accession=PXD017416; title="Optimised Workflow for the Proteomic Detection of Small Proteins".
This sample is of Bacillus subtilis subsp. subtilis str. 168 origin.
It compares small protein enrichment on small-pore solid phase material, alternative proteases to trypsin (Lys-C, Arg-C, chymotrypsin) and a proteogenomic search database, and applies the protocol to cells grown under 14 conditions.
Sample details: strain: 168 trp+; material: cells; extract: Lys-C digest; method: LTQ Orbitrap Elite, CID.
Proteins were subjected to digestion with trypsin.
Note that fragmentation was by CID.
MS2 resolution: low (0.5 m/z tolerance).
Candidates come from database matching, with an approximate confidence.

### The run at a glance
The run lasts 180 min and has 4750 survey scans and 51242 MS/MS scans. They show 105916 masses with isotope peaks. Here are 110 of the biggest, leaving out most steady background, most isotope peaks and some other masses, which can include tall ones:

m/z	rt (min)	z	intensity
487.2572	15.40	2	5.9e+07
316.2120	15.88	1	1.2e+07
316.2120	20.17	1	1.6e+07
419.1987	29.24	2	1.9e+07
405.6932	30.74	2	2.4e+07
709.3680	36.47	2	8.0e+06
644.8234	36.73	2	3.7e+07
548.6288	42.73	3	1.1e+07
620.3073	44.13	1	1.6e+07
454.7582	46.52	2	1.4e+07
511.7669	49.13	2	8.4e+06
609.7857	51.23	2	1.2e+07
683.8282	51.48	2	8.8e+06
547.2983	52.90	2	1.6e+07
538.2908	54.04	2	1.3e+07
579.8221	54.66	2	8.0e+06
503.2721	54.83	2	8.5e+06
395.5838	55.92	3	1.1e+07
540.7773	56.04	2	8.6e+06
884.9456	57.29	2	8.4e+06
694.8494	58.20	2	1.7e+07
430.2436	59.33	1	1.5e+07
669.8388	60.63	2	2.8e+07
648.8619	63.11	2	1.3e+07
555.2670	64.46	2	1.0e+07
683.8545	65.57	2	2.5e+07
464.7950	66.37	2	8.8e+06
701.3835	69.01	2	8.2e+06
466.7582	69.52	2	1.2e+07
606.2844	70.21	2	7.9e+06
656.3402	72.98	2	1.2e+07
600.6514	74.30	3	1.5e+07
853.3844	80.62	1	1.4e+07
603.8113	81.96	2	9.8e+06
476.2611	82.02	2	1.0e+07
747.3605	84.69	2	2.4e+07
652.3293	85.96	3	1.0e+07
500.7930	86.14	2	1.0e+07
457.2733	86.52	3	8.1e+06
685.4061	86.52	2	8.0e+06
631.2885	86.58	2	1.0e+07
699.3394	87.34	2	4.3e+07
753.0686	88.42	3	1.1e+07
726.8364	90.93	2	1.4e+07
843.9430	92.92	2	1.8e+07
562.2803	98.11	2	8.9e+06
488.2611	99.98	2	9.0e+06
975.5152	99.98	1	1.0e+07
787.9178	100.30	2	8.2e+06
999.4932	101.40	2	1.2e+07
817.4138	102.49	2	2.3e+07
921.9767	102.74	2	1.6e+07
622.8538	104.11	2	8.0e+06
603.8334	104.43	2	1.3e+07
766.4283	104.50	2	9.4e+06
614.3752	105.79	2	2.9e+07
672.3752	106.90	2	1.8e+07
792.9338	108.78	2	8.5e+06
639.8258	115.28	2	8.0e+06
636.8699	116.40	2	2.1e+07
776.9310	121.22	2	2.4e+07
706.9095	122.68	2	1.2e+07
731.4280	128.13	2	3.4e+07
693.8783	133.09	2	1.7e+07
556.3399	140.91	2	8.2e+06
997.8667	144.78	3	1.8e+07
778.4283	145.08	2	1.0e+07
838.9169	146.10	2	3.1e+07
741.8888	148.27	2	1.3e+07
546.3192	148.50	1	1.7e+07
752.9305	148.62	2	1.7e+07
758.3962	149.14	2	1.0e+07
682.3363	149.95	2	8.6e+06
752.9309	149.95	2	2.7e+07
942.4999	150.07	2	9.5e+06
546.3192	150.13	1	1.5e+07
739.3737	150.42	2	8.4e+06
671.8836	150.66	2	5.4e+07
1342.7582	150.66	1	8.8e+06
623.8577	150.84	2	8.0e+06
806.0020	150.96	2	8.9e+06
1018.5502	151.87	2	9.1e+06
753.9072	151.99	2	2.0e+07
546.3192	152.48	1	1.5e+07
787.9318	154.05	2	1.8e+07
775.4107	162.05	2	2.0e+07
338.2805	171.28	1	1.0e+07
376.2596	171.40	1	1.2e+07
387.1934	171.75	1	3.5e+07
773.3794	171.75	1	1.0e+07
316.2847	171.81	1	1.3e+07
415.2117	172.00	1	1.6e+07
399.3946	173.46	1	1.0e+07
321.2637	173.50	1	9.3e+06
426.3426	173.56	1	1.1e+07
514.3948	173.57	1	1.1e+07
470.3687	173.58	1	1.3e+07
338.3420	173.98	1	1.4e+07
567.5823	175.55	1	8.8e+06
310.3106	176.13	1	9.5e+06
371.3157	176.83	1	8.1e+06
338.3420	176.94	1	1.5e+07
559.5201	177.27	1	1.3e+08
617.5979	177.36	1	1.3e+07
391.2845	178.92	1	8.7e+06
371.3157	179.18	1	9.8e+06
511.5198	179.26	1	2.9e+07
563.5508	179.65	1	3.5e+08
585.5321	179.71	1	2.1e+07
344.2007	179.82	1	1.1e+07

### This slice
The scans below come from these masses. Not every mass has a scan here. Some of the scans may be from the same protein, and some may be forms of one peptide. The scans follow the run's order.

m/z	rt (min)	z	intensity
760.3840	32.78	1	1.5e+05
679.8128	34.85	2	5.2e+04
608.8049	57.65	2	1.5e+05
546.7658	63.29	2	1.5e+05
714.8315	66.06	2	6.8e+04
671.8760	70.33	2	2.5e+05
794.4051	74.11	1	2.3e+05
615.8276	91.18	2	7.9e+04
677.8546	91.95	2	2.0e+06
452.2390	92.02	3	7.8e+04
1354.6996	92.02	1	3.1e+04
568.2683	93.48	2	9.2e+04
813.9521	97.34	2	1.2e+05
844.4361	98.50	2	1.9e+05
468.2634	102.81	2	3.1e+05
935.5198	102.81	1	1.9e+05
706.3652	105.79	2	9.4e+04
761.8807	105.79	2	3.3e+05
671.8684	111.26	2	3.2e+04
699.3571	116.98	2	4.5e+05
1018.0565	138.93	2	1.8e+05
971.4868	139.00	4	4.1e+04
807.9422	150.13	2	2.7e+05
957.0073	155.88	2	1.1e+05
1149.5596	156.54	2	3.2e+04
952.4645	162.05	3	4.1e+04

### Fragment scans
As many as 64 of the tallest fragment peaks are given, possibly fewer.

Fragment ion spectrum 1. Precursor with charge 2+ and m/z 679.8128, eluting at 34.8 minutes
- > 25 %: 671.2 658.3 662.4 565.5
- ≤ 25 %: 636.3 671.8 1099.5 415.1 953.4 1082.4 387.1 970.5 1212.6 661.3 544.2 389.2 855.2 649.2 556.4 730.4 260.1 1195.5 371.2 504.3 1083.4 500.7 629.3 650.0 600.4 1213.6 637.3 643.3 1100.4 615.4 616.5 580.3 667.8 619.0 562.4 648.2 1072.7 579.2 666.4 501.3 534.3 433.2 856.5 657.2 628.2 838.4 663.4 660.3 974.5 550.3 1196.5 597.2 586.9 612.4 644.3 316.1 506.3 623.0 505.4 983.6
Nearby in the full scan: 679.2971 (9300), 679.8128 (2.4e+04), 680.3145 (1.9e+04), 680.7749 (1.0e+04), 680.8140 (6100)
Interpretation: [Carbamyl]-ADENRPEDEIK, 0.90
Source protein: Fructose-1,6-bisphosphatase class 3 (fbp, Q45597)
Fragment ions:
- precursor-H2O 2+, 671.2
- y9 2+, 565.5
- b9, 1099.5
- b8-NH3, 953.4
- b9-NH3, 1082.4
- b8, 970.5
- b10, 1212.6
- y3, 389.2
- y9-H2O 2+, 556.4
- y6, 730.4
- y2, 260.1
- b10-NH3, 1195.5
- y3-H2O, 371.2
- y4, 504.3
- b9-NH3 M+1, 1083.4
- b5, 629.3
- b10 M+1, 1213.6
- b9 M+1, 1100.4
- y5-H2O, 615.4
- b7-NH3, 838.4
- b10-NH3 M+1, 1196.5
- y4 M+1, 505.4

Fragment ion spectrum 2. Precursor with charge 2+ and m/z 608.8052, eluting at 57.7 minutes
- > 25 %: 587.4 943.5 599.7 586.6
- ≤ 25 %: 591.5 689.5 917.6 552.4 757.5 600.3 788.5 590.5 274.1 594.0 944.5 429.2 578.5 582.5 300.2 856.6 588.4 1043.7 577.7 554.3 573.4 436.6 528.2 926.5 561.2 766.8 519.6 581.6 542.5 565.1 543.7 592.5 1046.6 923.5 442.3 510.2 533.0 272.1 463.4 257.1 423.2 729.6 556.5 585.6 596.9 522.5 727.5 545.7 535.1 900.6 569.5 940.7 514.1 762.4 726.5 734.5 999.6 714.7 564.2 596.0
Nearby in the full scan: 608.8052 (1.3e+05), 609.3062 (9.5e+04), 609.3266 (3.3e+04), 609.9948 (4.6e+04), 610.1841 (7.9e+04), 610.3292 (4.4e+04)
Interpretation: IC[Carbamidomethyl]SVK[Carbamyl]YFEK, 0.65 or IC[Carbamidomethyl]SVKYFEK[Carbamyl], 0.25
Source protein: Uncharacterized protein YkuJ (ykuJ, O34588)
Fragment ions, taking the likeliest candidate:
- y7, 943.5
- precursor-H2O 2+, 599.7
- y4, 586.6
- y8 2+, 552.4
- y5, 757.5
- b2, 274.1
- y7 M+1, 944.5
- y6, 856.6
- y7-NH3, 926.5
- b7-H2O, 923.5
- b4-H2O, 442.3
- y3, 423.2

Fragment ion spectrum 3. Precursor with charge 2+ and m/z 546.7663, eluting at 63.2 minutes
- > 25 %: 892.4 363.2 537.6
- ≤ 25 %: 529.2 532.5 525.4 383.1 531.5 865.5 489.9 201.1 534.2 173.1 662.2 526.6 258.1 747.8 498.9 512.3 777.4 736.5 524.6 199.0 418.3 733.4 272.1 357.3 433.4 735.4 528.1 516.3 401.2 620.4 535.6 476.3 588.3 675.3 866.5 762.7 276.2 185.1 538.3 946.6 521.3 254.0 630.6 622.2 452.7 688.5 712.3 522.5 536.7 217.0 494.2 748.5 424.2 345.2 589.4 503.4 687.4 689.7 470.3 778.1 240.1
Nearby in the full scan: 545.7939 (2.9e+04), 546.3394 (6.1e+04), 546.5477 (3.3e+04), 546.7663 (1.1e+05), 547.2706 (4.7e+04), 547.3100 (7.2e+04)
Interpretation: TVDDMIEAAK, 0.99
Source protein: Pyridoxine kinase (pdxK, P39610)
Fragment ions:
- y8, 892.4
- precursor-H2O 2+, 537.6
- y5, 531.5
- b2, 201.1
- a5, 534.2
- a2, 173.1
- y6, 662.2
- y7, 777.4
- y4, 418.3
- y3-NH3, 272.1
- y4-NH3, 401.2
- b6, 675.3

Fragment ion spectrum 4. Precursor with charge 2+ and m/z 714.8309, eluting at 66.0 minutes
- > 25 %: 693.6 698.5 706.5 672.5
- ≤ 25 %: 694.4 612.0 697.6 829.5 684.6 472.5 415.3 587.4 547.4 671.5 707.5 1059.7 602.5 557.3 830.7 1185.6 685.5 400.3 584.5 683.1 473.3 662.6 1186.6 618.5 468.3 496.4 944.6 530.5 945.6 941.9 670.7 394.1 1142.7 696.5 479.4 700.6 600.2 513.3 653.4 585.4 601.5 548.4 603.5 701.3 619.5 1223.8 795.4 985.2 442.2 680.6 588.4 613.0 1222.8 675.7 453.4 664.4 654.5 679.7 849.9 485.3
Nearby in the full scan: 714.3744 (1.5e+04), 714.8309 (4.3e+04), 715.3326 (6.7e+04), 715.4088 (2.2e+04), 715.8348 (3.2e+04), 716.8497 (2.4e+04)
Interpretation: [Carbamyl]-YYDDNPAFRPK, 0.90
Source protein: Fructose-1,6-bisphosphatase class 3 (fbp, Q45597)
Fragment ions:
- y6-NH3, 698.5
- y10 2+, 612.0
- y7, 829.5
- y7 2+, 415.3
- y4, 547.4
- y9, 1059.7
- y7 M+1, 830.7
- b9, 1185.6
- y3, 400.3
- b9 M+1, 1186.6
- y5, 618.5
- y8, 944.6
- b4, 600.2
- y4 M+1, 548.4

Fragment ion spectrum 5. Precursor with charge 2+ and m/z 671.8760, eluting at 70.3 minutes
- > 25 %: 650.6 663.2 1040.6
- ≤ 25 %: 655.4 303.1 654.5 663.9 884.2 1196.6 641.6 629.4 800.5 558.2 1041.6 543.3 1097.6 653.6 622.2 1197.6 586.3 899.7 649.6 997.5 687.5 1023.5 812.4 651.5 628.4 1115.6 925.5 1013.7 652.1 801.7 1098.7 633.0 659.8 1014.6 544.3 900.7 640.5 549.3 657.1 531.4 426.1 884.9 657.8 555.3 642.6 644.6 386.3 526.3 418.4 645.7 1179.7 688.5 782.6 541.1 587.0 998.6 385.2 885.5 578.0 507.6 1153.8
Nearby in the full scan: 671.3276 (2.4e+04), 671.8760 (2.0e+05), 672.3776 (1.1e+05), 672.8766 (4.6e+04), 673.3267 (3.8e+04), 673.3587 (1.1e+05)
Interpretation: [Carbamyl]-GAGTNVIRIDGVK, 0.85
Source protein: UDP-N-acetylglucosamine 1-carboxyvinyltransferase 2 (murAB, P19670)
Fragment ions:
- precursor-H2O 2+, 663.2
- b10, 1040.6
- y3, 303.1
- b12, 1196.6
- y7, 800.5
- y10 2+, 558.2
- b10 M+1, 1041.6
- b6, 543.3
- b11, 1097.6
- y12 2+, 622.2
- b12 M+1, 1197.6
- y8, 899.7
- y6, 687.5
- b10-NH3, 1023.5
- b8, 812.4
- b9, 925.5
- y9, 1013.7
- y7 M+1, 801.7
- b11 M+1, 1098.7
- y9 M+1, 1014.6
- b6 M+1, 544.3
- y8 M+1, 900.7
- y5, 531.4
- b6-NH3, 526.3
- y4, 418.4
- b12-NH3, 1179.7
- y6 M+1, 688.5
- y7-H2O, 782.6

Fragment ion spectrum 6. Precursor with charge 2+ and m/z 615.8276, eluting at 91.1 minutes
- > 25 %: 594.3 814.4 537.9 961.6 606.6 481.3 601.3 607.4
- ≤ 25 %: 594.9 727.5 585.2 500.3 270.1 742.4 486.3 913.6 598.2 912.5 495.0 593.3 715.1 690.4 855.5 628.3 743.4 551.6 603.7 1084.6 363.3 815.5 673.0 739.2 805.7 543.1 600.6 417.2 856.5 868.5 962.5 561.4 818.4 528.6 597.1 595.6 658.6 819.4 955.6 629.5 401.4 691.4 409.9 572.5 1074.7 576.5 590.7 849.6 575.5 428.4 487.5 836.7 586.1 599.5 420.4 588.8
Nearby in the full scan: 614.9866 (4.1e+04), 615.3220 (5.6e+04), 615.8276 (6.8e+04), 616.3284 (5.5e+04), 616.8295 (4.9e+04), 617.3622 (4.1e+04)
Interpretation: [Carbamyl]-LLFSVQHSEK, 0.80
Source protein: Fructose-1,6-bisphosphatase class 3 (fbp, Q45597), if the peptide is right
Fragment ions:
- y7, 814.4
- y9 2+, 537.9
- y8, 961.6
- precursor-H2O 2+, 606.6
- y8 2+, 481.3
- y6, 727.5
- y4, 500.3
- b2, 270.1
- b4-H2O, 486.3
- y5, 628.3
- b9, 1084.6
- y3, 363.3
- y7 M+1, 815.5
- b3, 417.2
- b7, 868.5
- y8 M+1, 962.5
- b8, 955.6
- y9, 1074.7
- b4-H2O M+1, 487.5

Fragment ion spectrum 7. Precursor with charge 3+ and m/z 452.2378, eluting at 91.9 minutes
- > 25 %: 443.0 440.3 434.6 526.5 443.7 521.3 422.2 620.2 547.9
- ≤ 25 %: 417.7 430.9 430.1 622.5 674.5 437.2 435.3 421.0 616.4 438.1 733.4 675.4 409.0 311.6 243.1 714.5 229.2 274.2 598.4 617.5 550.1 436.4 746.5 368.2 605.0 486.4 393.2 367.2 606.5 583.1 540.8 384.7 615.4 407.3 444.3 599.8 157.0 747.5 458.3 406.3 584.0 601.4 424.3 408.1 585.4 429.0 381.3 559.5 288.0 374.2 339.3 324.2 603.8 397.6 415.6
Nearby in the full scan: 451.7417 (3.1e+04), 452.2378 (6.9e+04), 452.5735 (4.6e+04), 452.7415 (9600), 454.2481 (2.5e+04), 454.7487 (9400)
Interpretation: NQTFELTVFQK, 0.95
Source protein: Uncharacterized protein YkuJ (ykuJ, O34588)
Fragment ions:
- y4, 521.3
- y3, 422.2
- b5, 620.2
- b7 2+, 417.7
- y5, 622.5
- b6, 733.4
- y5 2+, 311.6
- b2, 243.1
- y6 2+, 368.2
- b10 2+, 605.0
- b6 2+, 367.2
- b9 2+, 540.8
- b8-H2O 2+, 458.3

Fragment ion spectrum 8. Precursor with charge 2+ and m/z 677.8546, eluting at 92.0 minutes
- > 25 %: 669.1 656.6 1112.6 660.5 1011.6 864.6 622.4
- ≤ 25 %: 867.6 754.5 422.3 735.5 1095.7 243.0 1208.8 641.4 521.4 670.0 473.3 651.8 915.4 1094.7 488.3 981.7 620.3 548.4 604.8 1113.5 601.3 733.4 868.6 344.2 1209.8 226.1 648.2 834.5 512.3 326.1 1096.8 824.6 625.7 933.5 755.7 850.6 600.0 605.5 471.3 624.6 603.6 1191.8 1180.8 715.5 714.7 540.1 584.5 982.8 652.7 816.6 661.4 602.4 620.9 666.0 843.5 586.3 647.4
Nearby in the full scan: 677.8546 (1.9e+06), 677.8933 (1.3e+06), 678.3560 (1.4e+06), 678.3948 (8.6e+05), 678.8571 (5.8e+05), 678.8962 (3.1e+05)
The same neutral mass as scan 7, in a different charge state and at about the same time. The peaks in common include scan 7's b2, b5, b6, y3, y4 and y5.
Interpretation: NQTFELTVFQK, 0.99
Source protein: Uncharacterized protein YkuJ (ykuJ, O34588)
Fragment ions:
- precursor-H2O 2+, 669.1
- y9, 1112.6
- y8, 1011.6
- y7, 864.6
- y5, 622.4
- y3, 422.3
- y6, 735.5
- y9-NH3, 1095.7
- b2, 243.0
- b10, 1208.8
- y4, 521.4
- b4-H2O, 473.3
- b8-H2O, 915.4
- y9-H2O, 1094.7
- b5, 620.3
- y9 M+1, 1113.5
- b6, 733.4
- b3, 344.2
- b10 M+1, 1209.8
- b2-NH3, 226.1
- b7, 834.5
- b3-H2O, 326.1
- y9-NH3 M+1, 1096.8
- b8, 933.5
- y5-NH3, 605.5
- b6-H2O, 715.5
- b7-H2O, 816.6
- y10 2+, 620.9

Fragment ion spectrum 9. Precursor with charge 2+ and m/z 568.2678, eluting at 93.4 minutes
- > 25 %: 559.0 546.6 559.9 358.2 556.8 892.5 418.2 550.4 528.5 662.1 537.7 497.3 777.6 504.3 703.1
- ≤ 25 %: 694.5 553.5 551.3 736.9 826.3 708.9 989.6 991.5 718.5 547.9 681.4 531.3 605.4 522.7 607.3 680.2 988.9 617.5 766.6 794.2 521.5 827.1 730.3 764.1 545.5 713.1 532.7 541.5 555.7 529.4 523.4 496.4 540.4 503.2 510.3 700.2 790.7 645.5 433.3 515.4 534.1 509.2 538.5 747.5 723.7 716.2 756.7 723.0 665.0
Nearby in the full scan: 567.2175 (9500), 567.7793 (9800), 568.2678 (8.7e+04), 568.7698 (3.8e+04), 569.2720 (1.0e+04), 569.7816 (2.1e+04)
Relative to scan 3, this peptide measures about 43.00 Da heavier. Recurring here: scan 3's y4, y5, y7 and y8. Shifted by that mass: that scan's b6 to 718.5.
Interpretation: [Carbamyl]-TVDDMIEAAK, 0.90
Source protein: Pyridoxine kinase (pdxK, P39610)
Fragment ions:
- precursor-H2O 2+, 559.0
- y8, 892.5
- y4, 418.2
- y7, 777.6
- b9, 989.6
- y9, 991.5
- b6, 718.5
- y5, 531.3
- b5, 605.4

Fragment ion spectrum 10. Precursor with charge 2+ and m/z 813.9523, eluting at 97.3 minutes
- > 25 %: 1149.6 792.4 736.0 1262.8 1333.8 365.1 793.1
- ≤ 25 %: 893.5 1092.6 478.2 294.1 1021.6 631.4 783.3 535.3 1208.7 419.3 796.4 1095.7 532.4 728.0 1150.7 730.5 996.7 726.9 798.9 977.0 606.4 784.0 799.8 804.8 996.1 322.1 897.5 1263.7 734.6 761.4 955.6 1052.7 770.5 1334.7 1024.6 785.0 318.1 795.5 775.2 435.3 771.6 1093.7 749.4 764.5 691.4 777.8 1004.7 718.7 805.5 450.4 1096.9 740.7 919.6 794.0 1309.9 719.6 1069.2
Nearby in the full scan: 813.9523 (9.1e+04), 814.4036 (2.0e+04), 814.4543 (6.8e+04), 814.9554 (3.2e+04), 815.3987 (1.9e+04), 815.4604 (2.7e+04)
Interpretation: [Carbamyl]-IHALGAQYVVITGGGK, 0.85
Source protein: Pyridoxine kinase (pdxK, P39610)
Fragment ions:
- y12, 1149.6
- y15 2+, 736.0
- y13, 1262.8
- y14, 1333.8
- b3, 365.1
- y9, 893.5
- y11, 1092.6
- b4, 478.2
- b2, 294.1
- y10, 1021.6
- y7, 631.4
- b5, 535.3
- b11, 1208.7
- y5, 419.3
- b10, 1095.7
- y6, 532.4
- y12 M+1, 1150.7
- y8, 730.5
- y15-H2O 2+, 726.9
- b6, 606.4
- precursor-H2O 2+, 804.8
- b8, 897.5
- y13 M+1, 1263.7
- b7, 734.6
- y14 M+1, 1334.7
- y4, 318.1
- y11 M+1, 1093.7
- a4, 450.4
- b10 M+1, 1096.9
- b12, 1309.9

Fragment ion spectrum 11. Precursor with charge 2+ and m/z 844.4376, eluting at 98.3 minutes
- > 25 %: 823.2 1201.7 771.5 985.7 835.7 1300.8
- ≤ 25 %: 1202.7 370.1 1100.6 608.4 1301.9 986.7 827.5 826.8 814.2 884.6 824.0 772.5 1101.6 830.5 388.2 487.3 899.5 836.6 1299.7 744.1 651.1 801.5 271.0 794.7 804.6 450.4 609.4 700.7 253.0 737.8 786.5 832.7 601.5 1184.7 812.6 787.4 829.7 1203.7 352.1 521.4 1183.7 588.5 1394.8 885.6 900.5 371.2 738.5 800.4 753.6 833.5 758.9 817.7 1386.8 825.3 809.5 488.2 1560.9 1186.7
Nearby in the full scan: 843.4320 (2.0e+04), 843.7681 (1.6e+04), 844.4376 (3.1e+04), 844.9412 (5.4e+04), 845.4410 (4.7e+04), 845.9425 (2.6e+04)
Interpretation: [Carbamyl]-GTSVVTDTIYSARFK, 0.80
Source protein: UDP-N-acetylglucosamine 1-carboxyvinyltransferase 2 (murAB, P19670), if the peptide is right
Fragment ions:
- y10, 1201.7
- y6, 771.5
- y8, 985.7
- precursor-H2O 2+, 835.7
- y11, 1300.8
- y10 M+1, 1202.7
- b4-H2O, 370.1
- y9, 1100.6
- y5, 608.4
- y11 M+1, 1301.9
- y8 M+1, 986.7
- y7, 884.6
- y6 M+1, 772.5
- y9 M+1, 1101.6
- b4, 388.2
- b5, 487.3
- b9-H2O, 899.5
- y13 2+, 744.1
- y11 2+, 651.1
- y14 2+, 794.7
- b8, 804.6
- y3, 450.4
- y5 M+1, 609.4
- b8-H2O, 786.5
- y10 2+, 601.5
- y10-NH3, 1184.7
- y4, 521.4
- y10-H2O, 1183.7
- b6, 588.5
- b13, 1394.8
- y7 M+1, 885.6
- b5 M+1, 488.2

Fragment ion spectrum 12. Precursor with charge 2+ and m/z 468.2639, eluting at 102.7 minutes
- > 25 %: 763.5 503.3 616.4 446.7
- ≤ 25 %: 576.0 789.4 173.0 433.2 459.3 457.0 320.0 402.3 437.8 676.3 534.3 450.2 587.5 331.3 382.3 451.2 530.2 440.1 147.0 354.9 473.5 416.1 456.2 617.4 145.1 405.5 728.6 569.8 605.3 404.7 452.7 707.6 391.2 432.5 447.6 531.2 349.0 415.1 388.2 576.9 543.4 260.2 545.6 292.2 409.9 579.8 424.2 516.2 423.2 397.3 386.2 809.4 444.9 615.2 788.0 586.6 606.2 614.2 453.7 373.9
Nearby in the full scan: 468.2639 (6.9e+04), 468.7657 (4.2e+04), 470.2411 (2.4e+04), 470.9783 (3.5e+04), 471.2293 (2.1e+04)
Interpretation: [Carbamyl]-EFITAAIK, 0.90
Source protein: Pyridoxine kinase (pdxK, P39610)
Fragment ions:
- y7, 763.5
- y5, 503.3
- y6, 616.4
- b7, 789.4
- b1, 173.0
- b3, 433.2
- precursor-H2O 2+, 459.3
- b2, 320.0
- y4, 402.3
- b6, 676.3
- b4, 534.3
- y3, 331.3
- y7 2+, 382.3
- y1, 147.0
- y6 M+1, 617.4
- a1, 145.1
- b5, 605.3
- b3-H2O, 415.1
- y2, 260.2

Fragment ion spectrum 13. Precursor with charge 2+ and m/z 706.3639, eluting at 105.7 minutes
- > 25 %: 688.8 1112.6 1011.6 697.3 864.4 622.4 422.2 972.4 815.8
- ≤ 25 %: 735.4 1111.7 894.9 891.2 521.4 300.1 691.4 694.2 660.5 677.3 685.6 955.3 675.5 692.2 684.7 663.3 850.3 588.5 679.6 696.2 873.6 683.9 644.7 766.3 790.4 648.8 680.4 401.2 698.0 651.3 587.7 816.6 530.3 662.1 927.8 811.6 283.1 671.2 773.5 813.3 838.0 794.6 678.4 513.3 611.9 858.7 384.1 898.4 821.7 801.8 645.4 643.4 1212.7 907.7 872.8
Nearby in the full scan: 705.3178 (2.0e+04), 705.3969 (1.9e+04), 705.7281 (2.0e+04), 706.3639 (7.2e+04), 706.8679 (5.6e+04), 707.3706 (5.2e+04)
Interpretation: [Carbamidomethyl]-NQTFELTVFQK, 0.50
Source protein: Uncharacterized protein YkuJ (ykuJ, O34588), if the peptide is right
Fragment ions:
- y9, 1112.6
- y8, 1011.6
- precursor-H2O 2+, 697.3
- y7, 864.4
- y5, 622.4
- y3, 422.2
- b8-H2O, 972.4
- y6, 735.4
- y4, 521.4
- b2, 300.1
- b5, 677.3
- b6, 790.4
- b3, 401.2
- b4-H2O, 530.3
- b2-NH3, 283.1
- b5 M+1, 678.4
- y10-H2O 2+, 611.9
- b3-NH3, 384.1

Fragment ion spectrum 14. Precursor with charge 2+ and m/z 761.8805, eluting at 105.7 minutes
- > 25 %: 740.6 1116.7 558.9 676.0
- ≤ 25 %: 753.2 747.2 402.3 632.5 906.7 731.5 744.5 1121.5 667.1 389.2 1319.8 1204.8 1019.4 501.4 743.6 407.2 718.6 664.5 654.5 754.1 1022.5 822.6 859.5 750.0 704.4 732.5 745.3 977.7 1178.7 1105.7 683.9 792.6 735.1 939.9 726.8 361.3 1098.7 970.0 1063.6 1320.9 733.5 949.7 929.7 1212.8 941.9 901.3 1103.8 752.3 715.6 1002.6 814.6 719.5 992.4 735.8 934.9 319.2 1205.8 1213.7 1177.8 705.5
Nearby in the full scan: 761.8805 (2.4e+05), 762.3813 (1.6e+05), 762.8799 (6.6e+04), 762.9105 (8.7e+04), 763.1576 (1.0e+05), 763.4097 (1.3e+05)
Interpretation: [Carbamyl]-ESFPLNQYVGPTK, 0.85
Source protein: Pyridoxine kinase (pdxK, P39610)
Fragment ions:
- y10, 1116.7
- y10 2+, 558.9
- y12 2+, 676.0
- precursor-H2O 2+, 753.2
- y4, 402.3
- y11 2+, 632.5
- y8, 906.7
- b6, 731.5
- b9, 1121.5
- y12-H2O 2+, 667.1
- b3-H2O, 389.2
- y5, 501.4
- b3, 407.2
- y6, 664.5
- b8, 1022.5
- b7, 859.5
- b6 M+1, 732.5
- b10, 1178.7
- y7, 792.6
- y10-H2O, 1098.7
- y9-NH3, 1002.6

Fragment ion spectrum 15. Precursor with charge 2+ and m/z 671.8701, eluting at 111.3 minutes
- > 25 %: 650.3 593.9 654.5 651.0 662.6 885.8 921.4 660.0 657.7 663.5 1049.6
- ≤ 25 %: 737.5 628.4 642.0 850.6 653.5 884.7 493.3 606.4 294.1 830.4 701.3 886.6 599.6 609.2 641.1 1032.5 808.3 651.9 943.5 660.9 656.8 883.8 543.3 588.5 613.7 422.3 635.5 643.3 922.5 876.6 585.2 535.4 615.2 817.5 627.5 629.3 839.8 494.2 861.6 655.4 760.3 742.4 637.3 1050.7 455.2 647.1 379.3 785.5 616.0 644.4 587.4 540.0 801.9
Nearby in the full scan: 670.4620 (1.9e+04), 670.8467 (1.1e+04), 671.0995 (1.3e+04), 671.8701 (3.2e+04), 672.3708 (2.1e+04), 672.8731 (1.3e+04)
Interpretation: [Carbamyl]-IHQAIAMIQFK, 0.85
Source protein: Fructose-1,6-bisphosphatase class 3 (fbp, Q45597)
Fragment ions:
- y10 2+, 593.9
- precursor-H2O 2+, 662.6
- y8, 921.4
- y9 or b9, 1049.6
- y6, 737.5
- y7, 850.6
- b4, 493.3
- b5, 606.4
- b2 or y2, 294.1
- b9-NH3, 1032.5
- b7, 808.3
- y3 or b3, 422.3
- y8 M+1, 922.5
- y4, 535.4

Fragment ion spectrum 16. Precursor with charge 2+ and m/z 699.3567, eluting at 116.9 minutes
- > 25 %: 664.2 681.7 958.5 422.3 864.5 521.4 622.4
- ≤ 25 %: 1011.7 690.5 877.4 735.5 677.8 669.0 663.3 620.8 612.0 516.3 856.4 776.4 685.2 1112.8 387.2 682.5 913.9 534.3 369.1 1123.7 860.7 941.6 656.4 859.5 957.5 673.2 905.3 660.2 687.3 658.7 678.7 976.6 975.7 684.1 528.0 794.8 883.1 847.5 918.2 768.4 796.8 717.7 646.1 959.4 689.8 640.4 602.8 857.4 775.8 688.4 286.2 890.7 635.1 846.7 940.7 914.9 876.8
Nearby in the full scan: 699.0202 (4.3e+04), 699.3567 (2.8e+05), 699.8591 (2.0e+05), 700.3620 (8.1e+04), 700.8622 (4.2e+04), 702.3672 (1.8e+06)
Compared with scan 8, the neutral mass is about 43.00 Da heavier. The peaks in common include that scan's y3, y4, y5, y6, y7, y8, y9 and y10 2+. Shifted by that mass: that scan's b2 to 286.2, b3 to 387.2, b5 to 663.3, b6 to 776.4, b7 to 877.4.
Interpretation: [Carbamyl]-NQTFELTVFQK, 0.90
Source protein: Uncharacterized protein YkuJ (ykuJ, O34588)
Fragment ions:
- b8-H2O, 958.5
- y3, 422.3
- y7, 864.5
- y4, 521.4
- y5, 622.4
- y8, 1011.7
- precursor-H2O 2+, 690.5
- b7, 877.4
- y6, 735.5
- b5, 663.3
- y10 2+, 620.8
- y10-H2O 2+, 612.0
- b4-H2O, 516.3
- b6, 776.4
- y9, 1112.8
- b3, 387.2
- b4, 534.3
- b9, 1123.7
- b7-H2O, 859.5
- b8, 976.6
- y7-NH3, 847.5
- b8-H2O M+1, 959.4
- b2, 286.2

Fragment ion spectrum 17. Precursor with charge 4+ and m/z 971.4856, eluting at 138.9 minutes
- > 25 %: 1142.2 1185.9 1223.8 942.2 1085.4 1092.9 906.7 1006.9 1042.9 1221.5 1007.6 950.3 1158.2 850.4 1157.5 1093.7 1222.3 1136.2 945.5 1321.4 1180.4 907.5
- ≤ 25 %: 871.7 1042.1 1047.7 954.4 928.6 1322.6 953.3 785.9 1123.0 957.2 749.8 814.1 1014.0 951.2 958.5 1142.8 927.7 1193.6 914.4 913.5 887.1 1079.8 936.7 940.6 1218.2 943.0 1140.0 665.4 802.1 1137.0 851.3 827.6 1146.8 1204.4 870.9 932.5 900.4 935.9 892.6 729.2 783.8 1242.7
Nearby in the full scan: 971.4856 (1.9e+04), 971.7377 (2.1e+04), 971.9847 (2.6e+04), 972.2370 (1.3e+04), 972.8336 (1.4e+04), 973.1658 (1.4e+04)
Interpretation: SQLMGIITRLQSLQETAEAANEPMQRYFEVN[Deamidated]GEK, 0.70 or SQLMGIITRLQSLQETAEAANEPMQRYFEVNGEK with an M+1 precursor, 0.15 or SQLMGIITRLQSLQETAEAAN[Deamidated]EPMQRYFEVNGEK, 0.05
Source protein: Uncharacterized protein YkuJ (ykuJ, O34588)
Fragment ions, taking the likeliest candidate:
- y30 3+, 1142.2
- y31 3+, 1185.9
- b11-H2O or y32 3+, 1223.8
- y28 3+, 1085.4
- y19 2+, 1092.9
- y17 2+, 1006.9
- y18 2+, 1042.9
- y21 2+, 1221.5
- y20 2+, 1157.5
- b17 2+, 935.9

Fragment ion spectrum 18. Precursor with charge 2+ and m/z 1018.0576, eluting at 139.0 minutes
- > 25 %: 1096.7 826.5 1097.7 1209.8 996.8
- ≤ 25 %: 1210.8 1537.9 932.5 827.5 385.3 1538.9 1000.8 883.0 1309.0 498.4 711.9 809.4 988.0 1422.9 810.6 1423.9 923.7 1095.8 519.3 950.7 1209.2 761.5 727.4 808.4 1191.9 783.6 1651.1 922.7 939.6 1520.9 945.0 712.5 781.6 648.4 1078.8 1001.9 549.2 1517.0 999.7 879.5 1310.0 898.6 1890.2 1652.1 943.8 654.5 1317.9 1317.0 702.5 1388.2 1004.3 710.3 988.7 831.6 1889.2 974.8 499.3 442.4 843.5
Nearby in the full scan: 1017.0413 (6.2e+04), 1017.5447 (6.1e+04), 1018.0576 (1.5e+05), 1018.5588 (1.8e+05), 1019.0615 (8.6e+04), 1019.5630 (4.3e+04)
Interpretation: [Carbamyl]-EVIIDNVIPTHLESLTAK, 0.85
Source protein: UDP-N-acetylglucosamine 1-carboxyvinyltransferase 2 (murAB, P19670)
Fragment ions:
- y10, 1096.7
- b7, 826.5
- y10 M+1, 1097.7
- y11, 1209.8
- y11 M+1, 1210.8
- y14, 1537.9
- y17 2+, 932.5
- b7 M+1, 827.5
- b3, 385.3
- y14 M+1, 1538.9
- y12, 1309.0
- b4, 498.4
- y13 2+, 711.9
- b7-NH3, 809.4
- y13, 1422.9
- b7-NH3 M+1, 810.6
- y13 M+1, 1423.9
- y5, 519.3
- y7, 761.5
- b6, 727.4
- b7-H2O, 808.4
- y11-H2O, 1191.9
- y15, 1651.1
- b8-NH3, 922.7
- b8, 939.6
- y14-NH3, 1520.9
- y6, 648.4
- y10-H2O, 1078.8
- b13, 1517.0
- y9, 999.7
- y12 M+1, 1310.0
- y8, 898.6
- b17 M+1, 1890.2
- y15 M+1, 1652.1
- b17, 1889.2
- b4 M+1, 499.3

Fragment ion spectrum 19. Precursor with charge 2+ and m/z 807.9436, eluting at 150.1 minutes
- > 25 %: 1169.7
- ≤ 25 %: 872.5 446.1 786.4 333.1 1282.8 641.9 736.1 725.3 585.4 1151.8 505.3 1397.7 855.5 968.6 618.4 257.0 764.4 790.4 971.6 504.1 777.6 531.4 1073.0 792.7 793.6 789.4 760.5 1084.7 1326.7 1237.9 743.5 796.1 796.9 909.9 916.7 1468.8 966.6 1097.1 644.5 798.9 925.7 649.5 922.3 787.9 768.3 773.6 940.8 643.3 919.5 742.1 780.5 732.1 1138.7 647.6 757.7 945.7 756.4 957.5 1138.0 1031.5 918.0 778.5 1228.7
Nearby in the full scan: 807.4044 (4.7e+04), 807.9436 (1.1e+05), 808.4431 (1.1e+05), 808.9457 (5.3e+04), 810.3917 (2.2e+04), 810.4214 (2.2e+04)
Interpretation: [Carbamyl]-TGMLPTVDIIELAAK, 0.85
Source protein: Pyridoxine kinase (pdxK, P39610)
Fragment ions:
- y11, 1169.7
- y8, 872.5
- b4, 446.1
- b3, 333.1
- y12, 1282.8
- y12 2+, 641.9
- y14 2+, 736.1
- b7-H2O, 725.3
- y11 2+, 585.4
- y11-H2O, 1151.8
- b13, 1397.7
- y8-NH3, 855.5
- y5, 531.4
- b10, 1084.7
- b12, 1326.7
- b7, 743.5
- b14, 1468.8

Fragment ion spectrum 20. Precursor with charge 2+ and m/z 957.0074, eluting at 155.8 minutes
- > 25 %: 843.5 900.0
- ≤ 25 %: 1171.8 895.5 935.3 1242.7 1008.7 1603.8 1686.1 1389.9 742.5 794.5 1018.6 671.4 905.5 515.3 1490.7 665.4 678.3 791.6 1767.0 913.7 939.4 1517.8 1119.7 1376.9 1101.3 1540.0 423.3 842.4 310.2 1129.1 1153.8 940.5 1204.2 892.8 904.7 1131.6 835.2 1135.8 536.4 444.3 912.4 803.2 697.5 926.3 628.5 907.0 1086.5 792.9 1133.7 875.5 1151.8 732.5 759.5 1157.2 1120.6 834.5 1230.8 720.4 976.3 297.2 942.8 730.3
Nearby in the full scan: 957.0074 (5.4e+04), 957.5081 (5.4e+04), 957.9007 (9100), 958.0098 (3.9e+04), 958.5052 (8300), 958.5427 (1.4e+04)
Interpretation: [Carbamyl]-ALPAQFAYITEELLYK, 0.90
Source protein: Fructose-1,6-bisphosphatase class 3 (fbp, Q45597)
Fragment ions:
- y14 2+, 843.5
- y15 2+, 900.0
- y9, 1171.8
- y7, 895.5
- y10, 1242.7
- y8, 1008.7
- b14, 1603.8
- y14, 1686.1
- y11, 1389.9
- b7, 742.5
- y6, 794.5
- b9, 1018.6
- b6, 671.4
- b8, 905.5
- y5, 665.4
- b15, 1767.0
- y12, 1517.8
- b10, 1119.7
- y3, 423.3
- y2, 310.2
- y9-H2O, 1153.8
- y4, 536.4
- b10 M+1, 1120.6

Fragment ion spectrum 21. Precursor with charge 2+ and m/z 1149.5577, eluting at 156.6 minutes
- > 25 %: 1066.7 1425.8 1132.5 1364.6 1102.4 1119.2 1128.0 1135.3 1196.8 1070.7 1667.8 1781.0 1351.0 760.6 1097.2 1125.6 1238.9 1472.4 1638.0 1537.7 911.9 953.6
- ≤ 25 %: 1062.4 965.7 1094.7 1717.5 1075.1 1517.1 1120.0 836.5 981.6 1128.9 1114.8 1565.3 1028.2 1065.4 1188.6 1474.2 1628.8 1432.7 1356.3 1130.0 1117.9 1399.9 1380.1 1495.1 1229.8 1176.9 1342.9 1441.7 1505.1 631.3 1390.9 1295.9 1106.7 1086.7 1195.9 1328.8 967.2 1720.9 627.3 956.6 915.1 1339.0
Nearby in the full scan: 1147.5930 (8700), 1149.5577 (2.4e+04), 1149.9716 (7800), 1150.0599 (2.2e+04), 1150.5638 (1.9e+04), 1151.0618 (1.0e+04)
Interpretation: [Carbamyl]-EQYYSEIIDQIIELGQADK, 0.40
Source protein: Fructose-1,6-bisphosphatase class 3 (fbp, Q45597), if the peptide is right
Fragment ions:
- b11, 1425.8
- b13, 1667.8
- b14, 1781.0
- y7, 760.6
- y15 2+, 836.5
- y10, 1114.8
- y11, 1229.8
- y12, 1342.9
- y6, 631.3
- b4, 627.3
- b7, 956.6

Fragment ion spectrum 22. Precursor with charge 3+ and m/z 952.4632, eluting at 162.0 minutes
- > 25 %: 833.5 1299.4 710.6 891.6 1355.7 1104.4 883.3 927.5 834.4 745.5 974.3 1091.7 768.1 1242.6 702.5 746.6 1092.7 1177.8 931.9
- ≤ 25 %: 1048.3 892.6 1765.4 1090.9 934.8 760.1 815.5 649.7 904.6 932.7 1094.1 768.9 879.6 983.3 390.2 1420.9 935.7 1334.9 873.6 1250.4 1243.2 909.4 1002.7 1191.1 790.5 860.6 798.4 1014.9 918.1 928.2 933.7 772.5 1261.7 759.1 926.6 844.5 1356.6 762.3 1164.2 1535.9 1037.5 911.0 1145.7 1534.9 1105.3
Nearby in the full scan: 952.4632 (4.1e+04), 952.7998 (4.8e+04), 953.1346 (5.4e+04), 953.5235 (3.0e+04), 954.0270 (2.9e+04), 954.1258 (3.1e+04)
Interpretation: [Carbamyl]-GEKPNTYPFDNIDMVSIEIFELLQ, 0.80
Source protein: Uncharacterized protein YkuJ (ykuJ, O34588), if the peptide is right
Fragment ions:
- b7 or b14 2+, 833.5
- b12 2+, 710.6
- y7, 891.6
- b19 2+, 1104.4
- b15 2+, 883.3
- y6-NH3, 745.5
- b17-H2O 2+, 974.3
- y9, 1091.7
- b13 2+, 768.1
- b21 2+, 1242.6
- y9 M+1, 1092.7
- b20 2+, 1177.8
- y7 M+1, 892.6
- b7-H2O, 815.5
- y5, 649.7
- b17 2+, 983.3
- y7-H2O, 873.6
- b13-H2O 2+, 759.1
- b16 2+, 926.6
- b13 M+1, 1535.9
- b13, 1534.9

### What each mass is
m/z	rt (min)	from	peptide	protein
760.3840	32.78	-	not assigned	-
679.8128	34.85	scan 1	[Carbamyl]-ADENRPEDEIK	fbp
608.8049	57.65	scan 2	IC[Carbamidomethyl]SVK[Carbamyl]YFEK (site uncertain)	ykuJ
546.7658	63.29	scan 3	TVDDMIEAAK	pdxK
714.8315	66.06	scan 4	[Carbamyl]-YYDDNPAFRPK	fbp
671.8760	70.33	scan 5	[Carbamyl]-GAGTNVIRIDGVK	murAB
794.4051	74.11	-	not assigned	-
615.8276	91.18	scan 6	[Carbamyl]-LLFSVQHSEK (uncertain)	fbp, if the peptide is right
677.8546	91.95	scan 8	NQTFELTVFQK	ykuJ
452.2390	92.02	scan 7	NQTFELTVFQK	ykuJ
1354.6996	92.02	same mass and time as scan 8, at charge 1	NQTFELTVFQK	ykuJ
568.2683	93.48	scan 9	[Carbamyl]-TVDDMIEAAK	pdxK
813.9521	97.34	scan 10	[Carbamyl]-IHALGAQYVVITGGGK	pdxK
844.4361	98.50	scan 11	[Carbamyl]-GTSVVTDTIYSARFK (uncertain)	murAB, if the peptide is right
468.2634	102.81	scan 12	[Carbamyl]-EFITAAIK	pdxK
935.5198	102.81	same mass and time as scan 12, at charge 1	[Carbamyl]-EFITAAIK	pdxK
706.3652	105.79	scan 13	[Carbamidomethyl]-NQTFELTVFQK (only a guess)	ykuJ, if the peptide is right
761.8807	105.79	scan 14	[Carbamyl]-ESFPLNQYVGPTK	pdxK
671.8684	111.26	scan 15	[Carbamyl]-IHQAIAMIQFK	fbp
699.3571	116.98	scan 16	[Carbamyl]-NQTFELTVFQK	ykuJ
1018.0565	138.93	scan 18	[Carbamyl]-EVIIDNVIPTHLESLTAK	murAB
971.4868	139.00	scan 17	SQLMGIITRLQSLQETAEAANEPMQRYFEVN[Deamidated]GEK (modification uncertain)	ykuJ
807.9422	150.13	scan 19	[Carbamyl]-TGMLPTVDIIELAAK	pdxK
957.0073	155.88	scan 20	[Carbamyl]-ALPAQFAYITEELLYK	fbp
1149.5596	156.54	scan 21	[Carbamyl]-EQYYSEIIDQIIELGQADK (only a guess)	fbp, if the peptide is right
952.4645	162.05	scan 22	[Carbamyl]-GEKPNTYPFDNIDMVSIEIFELLQ (uncertain)	ykuJ, if the peptide is right

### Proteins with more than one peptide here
- Scans 1, 4, 15 and 20: 4 peptides of Fructose-1,6-bisphosphatase class 3 (fbp, Q45597). These scans cover residues 135-150, 275-296 and 301-311 of its 641 residues. Scans 6 and 21 may belong here too.
- Scans 2, 7, 8, 16 and 17: 3 peptides of Uncharacterized protein YkuJ (ykuJ, O34588). These scans cover residues 2-55 of its 79 residues. Scans 13 and 22 may belong here too.
- Scans 3, 9, 10, 12, 14 and 19: 5 peptides of Pyridoxine kinase (pdxK, P39610). These scans cover residues 80-94, 156-165, 167-182 and 241-261 of its 271 residues.
- Scans 5 and 18: 2 peptides of UDP-N-acetylglucosamine 1-carboxyvinyltransferase 2 (murAB, P19670). These scans cover residues 207-219 and 248-265 of its 429 residues. Scan 11 may belong here too.